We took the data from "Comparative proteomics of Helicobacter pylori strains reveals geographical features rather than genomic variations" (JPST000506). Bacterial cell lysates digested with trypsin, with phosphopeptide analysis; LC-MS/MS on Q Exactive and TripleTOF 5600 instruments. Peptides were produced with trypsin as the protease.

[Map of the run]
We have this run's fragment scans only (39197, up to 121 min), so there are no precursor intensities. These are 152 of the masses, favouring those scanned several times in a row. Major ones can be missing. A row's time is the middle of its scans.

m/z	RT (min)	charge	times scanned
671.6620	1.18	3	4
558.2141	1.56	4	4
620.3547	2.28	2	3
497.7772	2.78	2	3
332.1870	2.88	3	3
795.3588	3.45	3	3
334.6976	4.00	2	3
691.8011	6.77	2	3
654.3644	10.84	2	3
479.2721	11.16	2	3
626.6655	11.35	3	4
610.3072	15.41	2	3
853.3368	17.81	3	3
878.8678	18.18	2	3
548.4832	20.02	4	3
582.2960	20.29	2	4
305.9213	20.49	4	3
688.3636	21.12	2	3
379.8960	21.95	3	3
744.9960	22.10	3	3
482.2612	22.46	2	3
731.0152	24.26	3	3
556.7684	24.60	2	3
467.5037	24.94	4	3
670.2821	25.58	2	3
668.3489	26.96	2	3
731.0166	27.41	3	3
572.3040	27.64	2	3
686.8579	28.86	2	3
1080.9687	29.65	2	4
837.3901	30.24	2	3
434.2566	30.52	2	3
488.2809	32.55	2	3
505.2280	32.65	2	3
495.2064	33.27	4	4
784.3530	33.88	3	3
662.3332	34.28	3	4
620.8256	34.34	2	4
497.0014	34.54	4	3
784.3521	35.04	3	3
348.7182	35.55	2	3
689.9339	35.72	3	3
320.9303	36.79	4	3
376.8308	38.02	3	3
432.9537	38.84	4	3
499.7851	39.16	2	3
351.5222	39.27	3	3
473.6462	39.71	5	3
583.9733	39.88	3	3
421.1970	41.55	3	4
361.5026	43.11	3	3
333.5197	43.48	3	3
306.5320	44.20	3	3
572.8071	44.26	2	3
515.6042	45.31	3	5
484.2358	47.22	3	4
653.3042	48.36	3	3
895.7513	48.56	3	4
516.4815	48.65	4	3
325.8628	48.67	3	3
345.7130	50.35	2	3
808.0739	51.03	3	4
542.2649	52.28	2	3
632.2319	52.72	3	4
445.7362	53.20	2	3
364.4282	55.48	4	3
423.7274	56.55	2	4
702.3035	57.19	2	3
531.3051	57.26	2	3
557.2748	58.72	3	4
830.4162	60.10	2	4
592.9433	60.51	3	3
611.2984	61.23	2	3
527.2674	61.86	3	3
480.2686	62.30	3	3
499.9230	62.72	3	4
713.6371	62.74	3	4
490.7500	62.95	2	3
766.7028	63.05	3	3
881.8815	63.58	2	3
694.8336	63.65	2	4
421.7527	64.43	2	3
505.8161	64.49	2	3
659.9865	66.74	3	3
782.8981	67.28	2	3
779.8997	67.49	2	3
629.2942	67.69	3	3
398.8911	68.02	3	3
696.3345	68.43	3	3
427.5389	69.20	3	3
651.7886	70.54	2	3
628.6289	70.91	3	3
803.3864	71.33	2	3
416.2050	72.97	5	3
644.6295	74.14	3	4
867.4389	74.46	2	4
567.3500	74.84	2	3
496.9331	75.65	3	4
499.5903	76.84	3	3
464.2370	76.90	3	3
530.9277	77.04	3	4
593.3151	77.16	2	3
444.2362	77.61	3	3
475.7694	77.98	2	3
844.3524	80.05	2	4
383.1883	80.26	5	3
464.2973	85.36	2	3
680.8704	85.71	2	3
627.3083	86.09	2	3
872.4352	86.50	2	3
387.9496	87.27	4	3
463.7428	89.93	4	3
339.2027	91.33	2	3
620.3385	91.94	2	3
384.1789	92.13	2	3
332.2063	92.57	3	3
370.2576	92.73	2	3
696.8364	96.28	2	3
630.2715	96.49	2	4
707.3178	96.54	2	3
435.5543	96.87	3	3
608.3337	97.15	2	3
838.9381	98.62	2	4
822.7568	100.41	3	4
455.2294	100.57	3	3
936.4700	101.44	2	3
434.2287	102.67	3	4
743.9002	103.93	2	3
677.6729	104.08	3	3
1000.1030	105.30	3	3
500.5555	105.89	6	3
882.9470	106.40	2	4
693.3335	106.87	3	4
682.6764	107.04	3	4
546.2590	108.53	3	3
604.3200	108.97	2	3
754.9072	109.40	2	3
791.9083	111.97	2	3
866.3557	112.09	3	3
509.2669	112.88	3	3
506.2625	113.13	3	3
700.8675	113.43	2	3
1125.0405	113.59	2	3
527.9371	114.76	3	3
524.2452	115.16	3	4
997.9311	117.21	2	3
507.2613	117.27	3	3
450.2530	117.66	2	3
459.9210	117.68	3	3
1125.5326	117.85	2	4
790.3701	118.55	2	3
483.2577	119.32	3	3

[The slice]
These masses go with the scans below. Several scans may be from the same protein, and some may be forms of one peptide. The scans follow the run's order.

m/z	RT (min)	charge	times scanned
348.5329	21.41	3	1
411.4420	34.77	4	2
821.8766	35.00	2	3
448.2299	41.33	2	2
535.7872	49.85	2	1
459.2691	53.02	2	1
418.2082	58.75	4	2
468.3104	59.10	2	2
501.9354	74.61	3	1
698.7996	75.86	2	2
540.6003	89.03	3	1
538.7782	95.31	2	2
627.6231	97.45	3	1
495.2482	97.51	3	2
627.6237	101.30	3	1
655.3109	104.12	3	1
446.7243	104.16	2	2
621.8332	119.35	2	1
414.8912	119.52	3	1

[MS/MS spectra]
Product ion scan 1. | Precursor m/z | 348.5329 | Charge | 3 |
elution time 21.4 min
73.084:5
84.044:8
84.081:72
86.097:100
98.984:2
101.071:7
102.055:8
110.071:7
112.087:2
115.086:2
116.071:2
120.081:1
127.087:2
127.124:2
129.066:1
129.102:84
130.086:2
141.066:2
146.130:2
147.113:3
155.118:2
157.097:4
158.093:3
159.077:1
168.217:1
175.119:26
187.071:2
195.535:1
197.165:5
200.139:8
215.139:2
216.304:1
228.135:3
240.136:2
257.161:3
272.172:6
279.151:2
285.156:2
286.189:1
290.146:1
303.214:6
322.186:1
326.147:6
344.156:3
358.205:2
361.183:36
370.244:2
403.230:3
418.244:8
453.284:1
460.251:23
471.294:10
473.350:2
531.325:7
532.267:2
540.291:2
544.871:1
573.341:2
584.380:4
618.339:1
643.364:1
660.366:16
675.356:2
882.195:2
Assignments: 147.113 y1 +K, 303.214 y2 +R, 418.244 y3 +D, 531.325 y4 +L, 660.366 y5 +E, 157.097 b1 +[+57.0215]-V, 228.135 b2 +A, 285.156 b3 +G, 130.086 y1-NH3, 286.189 y2-NH3, 129.102 a1, 200.139 a2, 257.161 a3, 101.071 internal AG-CO, 129.066 internal AG, 84.044 immonium E-H2O, 84.081 immonium K-NH3, 86.097 immonium L/I, 102.055 immonium E, 112.087 immonium R-NH3
Suggested sequence: [+57.0215]-VAGVELDRK
How sure: fair, 75%
Source protein: Large ribosomal subunit protein bL20 (rplT, A0A0L0Q7E5), if the peptide is right

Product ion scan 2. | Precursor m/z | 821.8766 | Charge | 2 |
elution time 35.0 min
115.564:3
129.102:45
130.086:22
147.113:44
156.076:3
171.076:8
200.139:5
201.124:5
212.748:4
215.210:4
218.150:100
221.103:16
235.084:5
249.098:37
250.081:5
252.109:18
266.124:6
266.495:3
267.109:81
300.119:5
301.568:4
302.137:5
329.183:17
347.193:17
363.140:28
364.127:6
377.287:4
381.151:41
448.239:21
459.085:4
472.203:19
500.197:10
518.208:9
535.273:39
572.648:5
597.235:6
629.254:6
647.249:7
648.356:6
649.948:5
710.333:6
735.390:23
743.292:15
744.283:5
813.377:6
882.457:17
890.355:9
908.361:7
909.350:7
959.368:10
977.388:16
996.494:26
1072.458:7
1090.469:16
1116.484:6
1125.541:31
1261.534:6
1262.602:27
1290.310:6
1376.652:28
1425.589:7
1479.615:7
Assignments: 147.113 y1 +K, 218.150 y2 +A, 347.193 y3 +E, 448.239 y4 +T, 535.273 y5 +S, 648.356 y6 +I, 735.390 y7 +S, 882.457 y8 +F, 996.494 y9 +N, 1125.541 y10 +E, 1262.602 y11 +H, 1376.652 y12 +N, 267.109 b2 +EH, 381.151 b3 +N, 518.208 b4 +H, 647.249 b5 +E, 908.361 b7 +NF, 1425.589 b12, 129.102 y1-H2O, 130.086 y1-NH3, 200.139 y2-H2O, 201.124 y2-NH3, 329.183 y3-H2O, 249.098 b2-H2O, 363.140 b3-H2O, 364.127 b3-NH3, 500.197 b4-H2O, 743.292 b6-H2O, 890.355 b7-H2O, 977.388 b8-H2O, 1090.469 b9-H2O, 1479.615 b13-NH3, 252.109 internal HN, 302.137 internal TEA
Suggested sequence: EHNHENFSISTEAK
How sure: firm, 99%
Source protein: Biopolymer transport protein ExbD (exbD, A0A1Q2QV09)

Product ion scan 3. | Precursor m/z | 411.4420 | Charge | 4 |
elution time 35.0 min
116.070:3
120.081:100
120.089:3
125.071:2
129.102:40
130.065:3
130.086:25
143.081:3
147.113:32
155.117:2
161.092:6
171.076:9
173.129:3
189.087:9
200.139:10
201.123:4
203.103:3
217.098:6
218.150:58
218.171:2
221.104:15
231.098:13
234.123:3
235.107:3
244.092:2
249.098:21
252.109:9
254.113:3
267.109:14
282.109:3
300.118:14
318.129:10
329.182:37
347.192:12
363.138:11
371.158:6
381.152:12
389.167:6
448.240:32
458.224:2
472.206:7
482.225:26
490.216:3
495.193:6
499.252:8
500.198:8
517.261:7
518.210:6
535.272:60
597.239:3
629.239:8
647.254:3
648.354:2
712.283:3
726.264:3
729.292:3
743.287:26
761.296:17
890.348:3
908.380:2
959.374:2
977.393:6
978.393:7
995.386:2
The same neutral mass as scan 2, at another charge and at about the same time. Shared peaks include that scan's b4, b5, y1, y2, y3, y4, y5 and y6.
Assignments: 147.113 y1 +K, 218.150 y2 +A, 347.192 y3 +E, 448.240 y4 +T, 535.272 y5 +S, 648.354 y6 +I, 267.109 b2 +EH, 381.152 b3 +N, 518.210 b4 +H, 647.254 b5 +E, 761.296 b6 +N, 129.102 y1-H2O, 130.086 y1-NH3, 200.139 y2-H2O, 201.123 y2-NH3, 329.182 y3-H2O, 517.261 y5-H2O, 249.098 b2-H2O, 363.138 b3-H2O, 500.198 b4-H2O, 629.239 b5-H2O, 743.287 b6-H2O, 890.348 b7-H2O, 977.393 b8-H2O, 490.216 a4, 161.092 internal ST-CO, 171.076 internal ST-H2O, 189.087 internal ST, 203.103 internal TE-CO, 217.098 internal FS-H2O, 231.098 internal TE, 235.107 internal FS, 244.092 internal EN, 252.109 internal HN, 300.118 internal STE-H2O, 318.129 internal STE, 389.167 internal HNH, 495.193 internal NHEN, 120.081 immonium F, 978.393 b8-H2O 13C
Suggested sequence: EHNHENFSISTEAK
How sure: firm, 99%
Source protein: Biopolymer transport protein ExbD (exbD, A0A1Q2QV09)

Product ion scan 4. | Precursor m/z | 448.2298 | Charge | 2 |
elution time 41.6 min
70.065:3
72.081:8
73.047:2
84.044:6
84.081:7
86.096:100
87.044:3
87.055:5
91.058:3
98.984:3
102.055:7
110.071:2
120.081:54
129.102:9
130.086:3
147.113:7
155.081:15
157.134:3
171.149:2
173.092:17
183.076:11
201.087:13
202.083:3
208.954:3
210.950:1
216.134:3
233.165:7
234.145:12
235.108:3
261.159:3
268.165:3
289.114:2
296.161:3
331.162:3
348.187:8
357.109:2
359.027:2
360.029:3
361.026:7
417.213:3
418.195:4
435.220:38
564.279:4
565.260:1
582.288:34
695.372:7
Assignments: 147.113 y1 +K, 234.145 y2 +S, 348.187 y3 +N, 435.220 y4 +S, 582.288 y5 +F, 695.372 y6 +L, 201.087 b2 +EA, 129.102 y1-H2O, 130.086 y1-NH3, 216.134 y2-H2O, 331.162 y3-NH3, 417.213 y4-H2O, 418.195 y4-NH3, 564.279 y5-H2O, 565.260 y5-NH3, 183.076 b2-H2O, 296.161 b3-H2O, 102.055 a1, 173.092 a2, 202.083 internal SN, 233.165 internal LF-CO, 235.108 internal FS, 261.159 internal LF, 289.114 internal SNS, 84.044 immonium E-H2O, 84.081 immonium K-NH3, 86.096 immonium L/I, 87.055 immonium N, 120.081 immonium F
Suggested sequence: EALFSNSK
How sure: firm, 99%
Source protein: Uncharacterized protein (B0X41_04690, A0AB36KD79)

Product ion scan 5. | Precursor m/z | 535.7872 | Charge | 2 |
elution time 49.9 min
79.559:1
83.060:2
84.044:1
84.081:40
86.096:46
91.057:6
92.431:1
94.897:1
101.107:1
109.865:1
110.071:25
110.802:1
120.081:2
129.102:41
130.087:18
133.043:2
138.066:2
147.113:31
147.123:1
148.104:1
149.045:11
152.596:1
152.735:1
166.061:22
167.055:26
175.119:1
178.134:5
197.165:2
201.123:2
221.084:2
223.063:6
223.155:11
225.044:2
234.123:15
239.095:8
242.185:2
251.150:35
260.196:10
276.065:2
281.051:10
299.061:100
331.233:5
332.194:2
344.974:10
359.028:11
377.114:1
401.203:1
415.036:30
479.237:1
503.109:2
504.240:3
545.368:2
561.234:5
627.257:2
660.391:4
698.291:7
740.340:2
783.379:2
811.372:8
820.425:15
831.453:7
Assignments: 147.113 y1 +K, 260.196 y2 +L, 331.233 y3 +A, 545.368 y5 +TL, 660.391 y6 +D, 820.425 y7 +C[+57.0215], 479.237 y8(2+) +H, 251.150 b2 +LH, 627.257 b5 +C[+57.0215]DT, 740.340 b6 +L, 811.372 b7 +A, 129.102 y1-H2O, 130.087 y1-NH3, 242.185 y2-H2O, 223.155 a2, 783.379 a7, 377.114 internal C[+57.0215]DT, 401.203 internal DTLA, 84.081 immonium K-NH3, 86.096 immonium L/I, 101.107 immonium K, 110.071 immonium H, 133.043 immonium C(cam)
Suggested sequence: LHC[+57.0215]DTLALK
How sure: firm, 99%
Source protein: Oxidoreductase (AM496_06840, A0ABD4B4F4)

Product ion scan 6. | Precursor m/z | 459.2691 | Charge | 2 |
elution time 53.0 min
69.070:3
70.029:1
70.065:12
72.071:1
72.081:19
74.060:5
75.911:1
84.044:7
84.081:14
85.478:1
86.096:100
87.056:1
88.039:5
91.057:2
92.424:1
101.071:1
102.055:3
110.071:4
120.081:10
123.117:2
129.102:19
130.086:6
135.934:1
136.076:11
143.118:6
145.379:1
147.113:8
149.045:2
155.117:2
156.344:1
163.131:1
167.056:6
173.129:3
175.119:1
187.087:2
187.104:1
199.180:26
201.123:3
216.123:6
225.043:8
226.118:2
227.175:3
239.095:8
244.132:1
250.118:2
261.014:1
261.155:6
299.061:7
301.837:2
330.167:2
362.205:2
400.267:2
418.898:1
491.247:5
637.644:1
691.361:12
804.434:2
Assignments: 147.113 y1 +K, 261.155 y2 +N, 362.205 y3 +T, 491.247 y4 +E, 691.361 y6 +SI, 227.175 b2 +II, 129.102 y1-H2O, 130.086 y1-NH3, 244.132 y2-NH3, 199.180 a2, 173.129 internal IS-CO, 201.123 internal IS, 330.167 internal SIE, 74.060 immonium T, 84.044 immonium E-H2O, 84.081 immonium K-NH3, 86.096 immonium L/I, 87.056 immonium N, 102.055 immonium E
Suggested sequence: IISIETNK
How sure: firm, 99%
Source protein: Flagellar protein (EC547_02915, A0AB37UZT3)

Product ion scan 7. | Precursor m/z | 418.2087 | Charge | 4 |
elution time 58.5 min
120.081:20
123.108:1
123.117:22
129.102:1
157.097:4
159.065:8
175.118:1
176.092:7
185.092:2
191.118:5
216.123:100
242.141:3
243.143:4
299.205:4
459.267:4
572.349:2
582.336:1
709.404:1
Assignments: none
Suggested sequence: none found

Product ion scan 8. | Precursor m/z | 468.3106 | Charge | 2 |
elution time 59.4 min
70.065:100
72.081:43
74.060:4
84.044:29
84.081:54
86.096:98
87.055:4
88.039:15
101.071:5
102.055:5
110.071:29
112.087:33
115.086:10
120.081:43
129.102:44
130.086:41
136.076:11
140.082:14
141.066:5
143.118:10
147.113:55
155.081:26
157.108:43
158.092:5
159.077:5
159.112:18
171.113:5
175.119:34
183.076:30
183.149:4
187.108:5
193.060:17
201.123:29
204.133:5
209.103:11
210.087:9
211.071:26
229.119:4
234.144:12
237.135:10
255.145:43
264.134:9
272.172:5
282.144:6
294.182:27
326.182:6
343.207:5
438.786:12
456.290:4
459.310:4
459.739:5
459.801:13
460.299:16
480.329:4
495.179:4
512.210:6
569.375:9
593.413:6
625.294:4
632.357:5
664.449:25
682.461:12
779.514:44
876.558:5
Assignments: 175.119 y1 +R, 272.172 y2 +P, 343.207 y3 +A, 456.290 y4 +I, 569.375 y5 +L, 682.461 y6 +L, 779.514 y7 +P, 480.329 b4, 593.413 b5 +I, 664.449 b6 +A, 157.108 y1-H2O, 158.092 y1-NH3, 255.145 y2-NH3, 326.182 y3-NH3, 237.135 b2-NH3, 459.310 prec-H2O(2+), 459.801 prec-NH3(2+), 70.065 immonium P, 86.096 immonium L/I, 112.087 immonium R-NH3
Suggested sequence: RPLLIAPR
How sure: firm, 99%
Source protein: Flavin prenyltransferase UbiX (ubiX, O26011)

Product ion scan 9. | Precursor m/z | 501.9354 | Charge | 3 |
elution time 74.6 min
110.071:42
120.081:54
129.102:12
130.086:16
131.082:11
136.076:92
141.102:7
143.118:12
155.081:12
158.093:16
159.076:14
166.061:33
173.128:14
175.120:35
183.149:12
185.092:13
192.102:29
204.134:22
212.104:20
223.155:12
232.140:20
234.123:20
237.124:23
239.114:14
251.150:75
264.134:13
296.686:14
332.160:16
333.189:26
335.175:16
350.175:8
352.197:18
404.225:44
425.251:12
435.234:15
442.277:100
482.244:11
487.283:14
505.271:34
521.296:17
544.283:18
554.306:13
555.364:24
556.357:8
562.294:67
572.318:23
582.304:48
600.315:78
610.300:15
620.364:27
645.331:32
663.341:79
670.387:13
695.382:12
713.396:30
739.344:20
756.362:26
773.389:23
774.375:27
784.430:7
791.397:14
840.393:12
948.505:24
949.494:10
Assignments: 175.120 y1 +R, 232.140 y2 +G, 333.189 y3 +T, 404.225 y4 +A, 505.271 y5 +T, 562.294 y6 +G, 663.341 y7 +T, 791.397 y8 +Q, 251.150 b2 +IH, 352.197 b3 +T, 600.315 b5 +TF, 713.396 b6 +I, 158.093 y1-NH3, 544.283 y6-H2O, 645.331 y7-H2O, 773.389 y8-H2O, 774.375 y8-NH3, 435.234 b4-H2O, 582.304 b5-H2O, 695.382 b6-H2O, 223.155 a2, 572.318 a5, 131.082 internal TG-CO, 159.076 internal TG, 239.114 internal HT, 110.071 immonium H, 120.081 immonium F
Suggested sequence: IHTTFIQTGTATGR
How sure: firm, 99%
Source protein: DNA polymerase I (polA, P56105)

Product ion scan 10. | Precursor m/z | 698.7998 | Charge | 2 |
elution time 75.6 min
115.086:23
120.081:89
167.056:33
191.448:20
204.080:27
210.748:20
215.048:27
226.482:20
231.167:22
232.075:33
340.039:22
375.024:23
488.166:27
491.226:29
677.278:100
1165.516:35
Assignments: 491.226 y4, 677.278 y6 +AD, 1165.516 y10, 232.075 b2 +AC[+57.0215], 204.080 a2, 120.081 immonium F
Suggested sequence: AC[+57.0215]FNNLADSNDR
How sure: good, 90%
Source protein: Phosphopentomutase (deoB, A0A377RYI6)

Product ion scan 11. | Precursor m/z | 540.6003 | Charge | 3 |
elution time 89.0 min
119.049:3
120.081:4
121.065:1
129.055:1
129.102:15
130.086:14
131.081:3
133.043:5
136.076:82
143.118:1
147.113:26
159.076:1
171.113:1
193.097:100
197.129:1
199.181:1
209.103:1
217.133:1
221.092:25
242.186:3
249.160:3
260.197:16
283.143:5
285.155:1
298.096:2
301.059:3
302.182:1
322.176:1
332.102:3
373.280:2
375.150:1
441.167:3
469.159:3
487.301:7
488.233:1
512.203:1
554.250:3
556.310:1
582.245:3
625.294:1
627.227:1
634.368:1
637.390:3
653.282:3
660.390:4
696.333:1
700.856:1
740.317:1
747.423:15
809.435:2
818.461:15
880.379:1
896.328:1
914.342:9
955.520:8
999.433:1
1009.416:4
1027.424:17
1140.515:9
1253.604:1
Assignments: 147.113 y1 +K, 260.197 y2 +I, 373.280 y3 +I, 660.390 y6 +GTE, 747.423 y7 +S, 818.461 y8 +A, 955.520 y9 +H, 221.092 b2 +GY, 129.102 y1-H2O, 130.086 y1-NH3, 242.186 y2-H2O, 193.097 a2, 131.081 internal AS-CO, 143.118 internal LG-CO, 159.076 internal AS, 171.113 internal LG, 209.103 internal HA, 285.155 internal LGN, 298.096 internal C[+57.0215]H, 332.102 internal GNC[+57.0215], 375.150 internal SGTE, 469.159 internal GNC[+57.0215]H, 133.043 immonium C(cam), 136.076 immonium Y
Suggested sequence: GYLGNC[+57.0215]HASGTEIIK
How sure: firm, 99%
Source protein: Phosphopentomutase (deoB, A0A377RYI6)

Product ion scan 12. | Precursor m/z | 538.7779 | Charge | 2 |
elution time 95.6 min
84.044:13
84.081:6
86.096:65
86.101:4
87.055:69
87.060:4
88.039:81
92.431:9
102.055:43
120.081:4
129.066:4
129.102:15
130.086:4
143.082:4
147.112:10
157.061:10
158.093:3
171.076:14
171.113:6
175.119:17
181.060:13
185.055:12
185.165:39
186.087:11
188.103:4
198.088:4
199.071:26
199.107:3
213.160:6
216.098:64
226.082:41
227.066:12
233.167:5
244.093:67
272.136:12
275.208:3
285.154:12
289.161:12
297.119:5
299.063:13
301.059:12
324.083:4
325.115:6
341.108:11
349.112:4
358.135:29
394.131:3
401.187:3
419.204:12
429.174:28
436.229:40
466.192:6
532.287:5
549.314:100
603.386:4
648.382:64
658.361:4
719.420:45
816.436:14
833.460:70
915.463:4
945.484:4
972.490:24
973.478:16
Assignments: 175.119 y1 +R, 289.161 y2 +N, 436.229 y3 +F, 549.314 y4 +L, 648.382 y5 +V, 719.420 y6 +A, 833.460 y7 +N, 244.093 b2 +NE, 358.135 b3 +N, 429.174 b4 +A, 158.093 y1-NH3, 272.136 y2-NH3, 419.204 y3-NH3, 532.287 y4-NH3, 816.436 y7-NH3, 945.484 y8-NH3, 226.082 b2-H2O, 227.066 b2-NH3, 341.108 b3-NH3, 87.055 a1, 216.098 a2, 171.113 internal AV, 185.165 internal VL-CO, 186.087 internal NA, 213.160 internal VL, 285.154 internal NAV, 84.044 immonium E-H2O, 86.096 immonium L/I, 102.055 immonium E, 120.081 immonium F
Suggested sequence: NENAVLFNR
How sure: firm, 99%
Source protein: Uncharacterized protein (B0X41_04690, A0AB36KD79)

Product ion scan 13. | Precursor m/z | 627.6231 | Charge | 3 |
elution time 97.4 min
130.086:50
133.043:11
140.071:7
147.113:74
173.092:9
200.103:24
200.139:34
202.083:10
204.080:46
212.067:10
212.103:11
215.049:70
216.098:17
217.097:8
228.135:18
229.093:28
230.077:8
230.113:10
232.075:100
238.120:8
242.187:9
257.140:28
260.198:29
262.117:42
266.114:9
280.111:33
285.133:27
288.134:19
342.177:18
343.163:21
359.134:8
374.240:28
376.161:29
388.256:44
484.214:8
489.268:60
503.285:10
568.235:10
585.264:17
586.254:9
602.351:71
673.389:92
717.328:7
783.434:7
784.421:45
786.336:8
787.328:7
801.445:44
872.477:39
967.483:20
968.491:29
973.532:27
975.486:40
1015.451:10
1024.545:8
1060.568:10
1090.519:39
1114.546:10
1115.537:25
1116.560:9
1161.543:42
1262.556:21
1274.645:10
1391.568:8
Against scan 10, this peptide measures about 484.26 Da heavier. Recurring here: scan 10's b2. Moved by the same mass: that scan's y4 to 975.486 (y9 here), y6 to 1161.543 (y11 here).
Assignments: 147.113 y1 +K, 260.198 y2 +L, 388.256 y4 +GA, 503.285 y5 +N[+0.9840], 975.486 y9, 1090.519 y10 +D, 1161.543 y11 +A, 1274.645 y12 +L, 232.075 b2 +AC[+57.0215], 130.086 y1-NH3, 242.187 y2-H2O, 204.080 a2, 342.177 internal NNL, 376.161 internal FNN, 133.043 immonium C(cam)
Suggested sequence: AC[+57.0215]FNNLADSNDRN[+0.9840]GALK
How sure: good, 95%
Source protein: Phosphopentomutase (deoB, A0A377RYI6)

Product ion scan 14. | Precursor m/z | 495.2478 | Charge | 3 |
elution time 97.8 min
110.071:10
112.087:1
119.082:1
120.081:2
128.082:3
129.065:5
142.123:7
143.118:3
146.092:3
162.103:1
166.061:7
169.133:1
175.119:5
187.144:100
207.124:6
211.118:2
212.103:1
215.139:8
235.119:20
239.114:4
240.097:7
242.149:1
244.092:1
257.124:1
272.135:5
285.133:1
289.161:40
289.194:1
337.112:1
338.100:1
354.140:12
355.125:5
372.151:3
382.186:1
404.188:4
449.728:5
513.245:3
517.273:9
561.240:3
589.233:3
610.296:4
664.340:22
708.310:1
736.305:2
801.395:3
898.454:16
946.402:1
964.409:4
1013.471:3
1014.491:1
Assignments: 175.119 y1 +R, 289.161 y2 +N, 404.188 y3 +D, 517.273 y4 +L, 664.340 y5 +F, 801.395 y6 +H, 898.454 y7 +P, 449.728 y7(2+), 1013.471 y8 +D, 215.139 b2 +TI, 272.135 y2-NH3, 187.144 a2, 207.124 internal PH-CO, 235.119 internal PH, 242.149 internal IQ, 244.092 internal QD, 257.124 internal QQ, 285.133 internal HF, 372.151 internal QQD, 382.186 internal PHF, 513.245 internal HFLD, 610.296 internal PHFLD, 110.071 immonium H, 112.087 immonium R-NH3, 120.081 immonium F
Suggested sequence: TIQQDPHFLDNR
How sure: firm, 99%
Source protein: Acetyl-coenzyme A carboxylase carboxyl transferase subunit alpha (accA, O25283)

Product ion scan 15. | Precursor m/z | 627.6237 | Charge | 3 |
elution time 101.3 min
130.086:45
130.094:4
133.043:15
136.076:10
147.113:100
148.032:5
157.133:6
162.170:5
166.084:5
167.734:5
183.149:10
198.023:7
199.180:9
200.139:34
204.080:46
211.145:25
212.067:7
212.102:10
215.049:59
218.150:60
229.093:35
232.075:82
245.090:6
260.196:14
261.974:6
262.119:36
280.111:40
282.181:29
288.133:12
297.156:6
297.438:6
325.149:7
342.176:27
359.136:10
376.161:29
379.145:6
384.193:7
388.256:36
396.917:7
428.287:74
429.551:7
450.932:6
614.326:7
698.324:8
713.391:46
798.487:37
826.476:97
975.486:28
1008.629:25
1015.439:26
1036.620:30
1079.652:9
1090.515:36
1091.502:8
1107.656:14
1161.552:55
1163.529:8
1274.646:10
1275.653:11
Assignments: 147.113 y1 +K, 260.196 y2 +L, 388.256 y4 +GA, 975.486 y9, 1090.515 y10 +D, 1161.552 y11 +A, 1274.646 y12 +L, 232.075 b2 +AC[+57.0215], 379.145 b3 +F, 130.086 y1-NH3, 204.080 a2, 342.176 internal NNL, 376.161 internal FNN, 133.043 immonium C(cam), 1275.653 y12 13C
Suggested sequence: AC[+57.0215]FNNLADSNDRS[+27.9949]GALK
How sure: tentative, 45%
Close rivals: AC[+57.0215]FNNLADS[+27.9949]NDRSGALK [tentative, 40%]
Localization is not certain.
Source protein: a variant or close relative of Phosphopentomutase (deoB, A0A377RYI6)

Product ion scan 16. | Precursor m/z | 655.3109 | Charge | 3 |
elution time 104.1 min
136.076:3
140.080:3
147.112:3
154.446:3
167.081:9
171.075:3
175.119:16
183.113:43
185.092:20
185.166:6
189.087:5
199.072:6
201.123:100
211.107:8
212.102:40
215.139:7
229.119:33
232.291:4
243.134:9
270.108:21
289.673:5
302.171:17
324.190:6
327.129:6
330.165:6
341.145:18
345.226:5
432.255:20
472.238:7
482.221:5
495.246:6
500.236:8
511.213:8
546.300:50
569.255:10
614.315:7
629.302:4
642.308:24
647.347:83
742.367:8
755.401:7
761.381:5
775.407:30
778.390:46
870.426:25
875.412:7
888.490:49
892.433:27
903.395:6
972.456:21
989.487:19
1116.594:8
Assignments: none
Suggested sequence: not identified

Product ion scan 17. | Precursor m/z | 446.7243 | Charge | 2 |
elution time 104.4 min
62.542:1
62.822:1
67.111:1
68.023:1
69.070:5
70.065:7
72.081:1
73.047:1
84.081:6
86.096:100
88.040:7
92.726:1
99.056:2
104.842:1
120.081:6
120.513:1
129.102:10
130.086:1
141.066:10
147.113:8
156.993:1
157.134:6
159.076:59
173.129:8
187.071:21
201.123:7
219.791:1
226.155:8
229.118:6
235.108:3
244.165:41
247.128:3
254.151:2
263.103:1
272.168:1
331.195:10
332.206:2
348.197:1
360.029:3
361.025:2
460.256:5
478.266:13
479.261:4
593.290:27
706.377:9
Assignments: 147.113 y1 +K, 244.165 y2 +P, 331.195 y3 +S, 478.266 y4 +F, 593.290 y5 +D, 706.377 y6 +I, 187.071 b2 +DA, 129.102 y1-H2O, 130.086 y1-NH3, 226.155 y2-H2O, 460.256 y4-H2O, 88.040 a1, 159.076 a2, 201.123 internal ID-CO, 229.118 internal ID, 235.108 internal FS, 263.103 internal DF, 70.065 immonium P, 84.081 immonium K-NH3, 86.096 immonium L/I, 120.081 immonium F
Suggested sequence: DAIDFSPK
How sure: firm, 99%
Source protein: Uncharacterized protein (B0X41_04690, A0AB36KD79)

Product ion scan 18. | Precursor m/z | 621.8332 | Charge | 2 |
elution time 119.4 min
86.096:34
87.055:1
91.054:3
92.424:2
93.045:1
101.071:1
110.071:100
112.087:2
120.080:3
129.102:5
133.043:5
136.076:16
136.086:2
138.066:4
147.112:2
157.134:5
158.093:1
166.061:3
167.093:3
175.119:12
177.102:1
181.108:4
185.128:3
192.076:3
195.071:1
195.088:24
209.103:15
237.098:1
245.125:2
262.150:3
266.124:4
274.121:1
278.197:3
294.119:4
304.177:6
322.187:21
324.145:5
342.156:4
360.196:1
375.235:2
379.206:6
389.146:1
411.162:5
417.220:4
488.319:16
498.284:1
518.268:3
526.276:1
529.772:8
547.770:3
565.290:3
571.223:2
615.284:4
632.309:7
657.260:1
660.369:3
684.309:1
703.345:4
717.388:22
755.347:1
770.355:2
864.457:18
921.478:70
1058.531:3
Assignments: 175.119 y1 +R, 262.150 y2 +S, 375.235 y3 +I, 488.319 y4 +L, 660.369 y6 +GD, 717.388 y7 +G, 864.457 y8 +F, 921.478 y9 +G, 1058.531 y10 +H, 529.772 y10(2+), 565.290 y11(2+) +A, 185.128 b2 +IA, 322.187 b3 +H, 379.206 b4 +G, 526.276 b5 +F, 755.347 b8 +GGD, 158.093 y1-NH3, 245.125 y2-NH3, 304.177 b3-H2O, 157.134 a2, 498.284 a5, 167.093 internal HG-CO, 181.108 internal AH-CO, 195.088 internal HG, 209.103 internal AH, 266.124 internal AHG, 342.156 internal HGF, 86.096 immonium L/I, 110.071 immonium H, 112.087 immonium R-NH3, 120.080 immonium F
Suggested sequence: IAHGFGGDLISR
How sure: firm, 99%
Source protein: Flavin prenyltransferase UbiX (ubiX, O26011)

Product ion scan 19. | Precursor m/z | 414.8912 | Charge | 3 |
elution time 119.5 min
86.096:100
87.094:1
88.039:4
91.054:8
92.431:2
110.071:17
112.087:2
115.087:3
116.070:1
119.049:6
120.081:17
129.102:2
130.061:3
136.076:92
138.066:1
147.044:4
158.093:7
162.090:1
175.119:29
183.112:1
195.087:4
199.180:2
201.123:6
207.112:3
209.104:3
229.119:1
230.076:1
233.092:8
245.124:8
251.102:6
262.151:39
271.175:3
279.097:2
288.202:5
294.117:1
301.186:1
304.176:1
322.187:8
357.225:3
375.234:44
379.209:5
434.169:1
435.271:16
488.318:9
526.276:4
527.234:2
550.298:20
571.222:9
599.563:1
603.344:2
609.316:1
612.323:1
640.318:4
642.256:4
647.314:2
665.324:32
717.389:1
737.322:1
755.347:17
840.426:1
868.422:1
The same neutral mass as scan 18, at another charge and at about the same time. The peaks in common include that scan's b4, b5, b8, y1, y2, y3, y4 and y7.
Assignments: 175.119 y1 +R, 262.151 y2 +S, 375.234 y3 +I, 488.318 y4 +L, 603.344 y5 +D, 717.389 y7 +GG, 322.187 b3 +IAH, 379.209 b4 +G, 526.276 b5 +F, 640.318 b7 +GG, 755.347 b8 +D, 868.422 b9 +L, 158.093 y1-NH3, 245.124 y2-NH3, 357.225 y3-H2O, 304.176 b3-H2O, 612.323 a7, 183.112 internal IS-H2O, 195.087 internal HG, 201.123 internal IS, 209.104 internal AH, 229.119 internal DL, 230.076 internal GGD, 86.096 immonium L/I, 88.039 immonium D, 110.071 immonium H, 112.087 immonium R-NH3, 120.081 immonium F
Suggested sequence: IAHGFGGDLISR
How sure: firm, 99%
Source protein: Flavin prenyltransferase UbiX (ubiX, O26011)

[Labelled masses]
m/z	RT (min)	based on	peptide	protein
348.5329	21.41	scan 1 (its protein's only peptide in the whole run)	[+57.0215]-VAGVELDRK (uncertain)	rplT, if the peptide is right (rests on one peptide)
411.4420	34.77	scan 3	EHNHENFSISTEAK	exbD
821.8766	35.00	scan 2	EHNHENFSISTEAK	exbD
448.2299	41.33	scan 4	EALFSNSK	Uncharacterized protein (A0AB36KD79)
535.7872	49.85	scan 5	LHC[+57.0215]DTLALK	Oxidoreductase (A0ABD4B4F4)
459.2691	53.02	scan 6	IISIETNK	Flagellar protein (A0AB37UZT3)
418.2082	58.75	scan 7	unknown	-
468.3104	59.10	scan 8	RPLLIAPR	ubiX
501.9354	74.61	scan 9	IHTTFIQTGTATGR	polA
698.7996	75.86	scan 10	AC[+57.0215]FNNLADSNDR	deoB
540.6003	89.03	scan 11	GYLGNC[+57.0215]HASGTEIIK	deoB
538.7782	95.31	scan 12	NENAVLFNR	Uncharacterized protein (A0AB36KD79)
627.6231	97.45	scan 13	AC[+57.0215]FNNLADSNDRN[+0.9840]GALK	deoB
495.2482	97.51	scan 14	TIQQDPHFLDNR	accA
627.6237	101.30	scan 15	AC[+57.0215]FNNLADSNDRS[+27.9949]GALK (site uncertain)	a variant or close relative of deoB
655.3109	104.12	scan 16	unknown	-
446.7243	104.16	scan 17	DAIDFSPK	Uncharacterized protein (A0AB36KD79)
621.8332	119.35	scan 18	IAHGFGGDLISR	ubiX
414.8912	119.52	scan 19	IAHGFGGDLISR	ubiX

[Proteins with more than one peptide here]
- Scans 4, 12 and 17: 3 peptides of Uncharacterized protein (B0X41_04690, A0AB36KD79). These scans cover residues 34-41, 104-112 and 145-152 of its 163 residues.
- Scans 8, 18 and 19: 2 peptides of Flavin prenyltransferase UbiX (ubiX, O26011). These scans cover residues 95-106 and 116-123 of its 187 residues.
- Scans 10, 11, 13 and 15: 4 peptides of Phosphopentomutase (deoB, A0A377RYI6) or of its close relatives.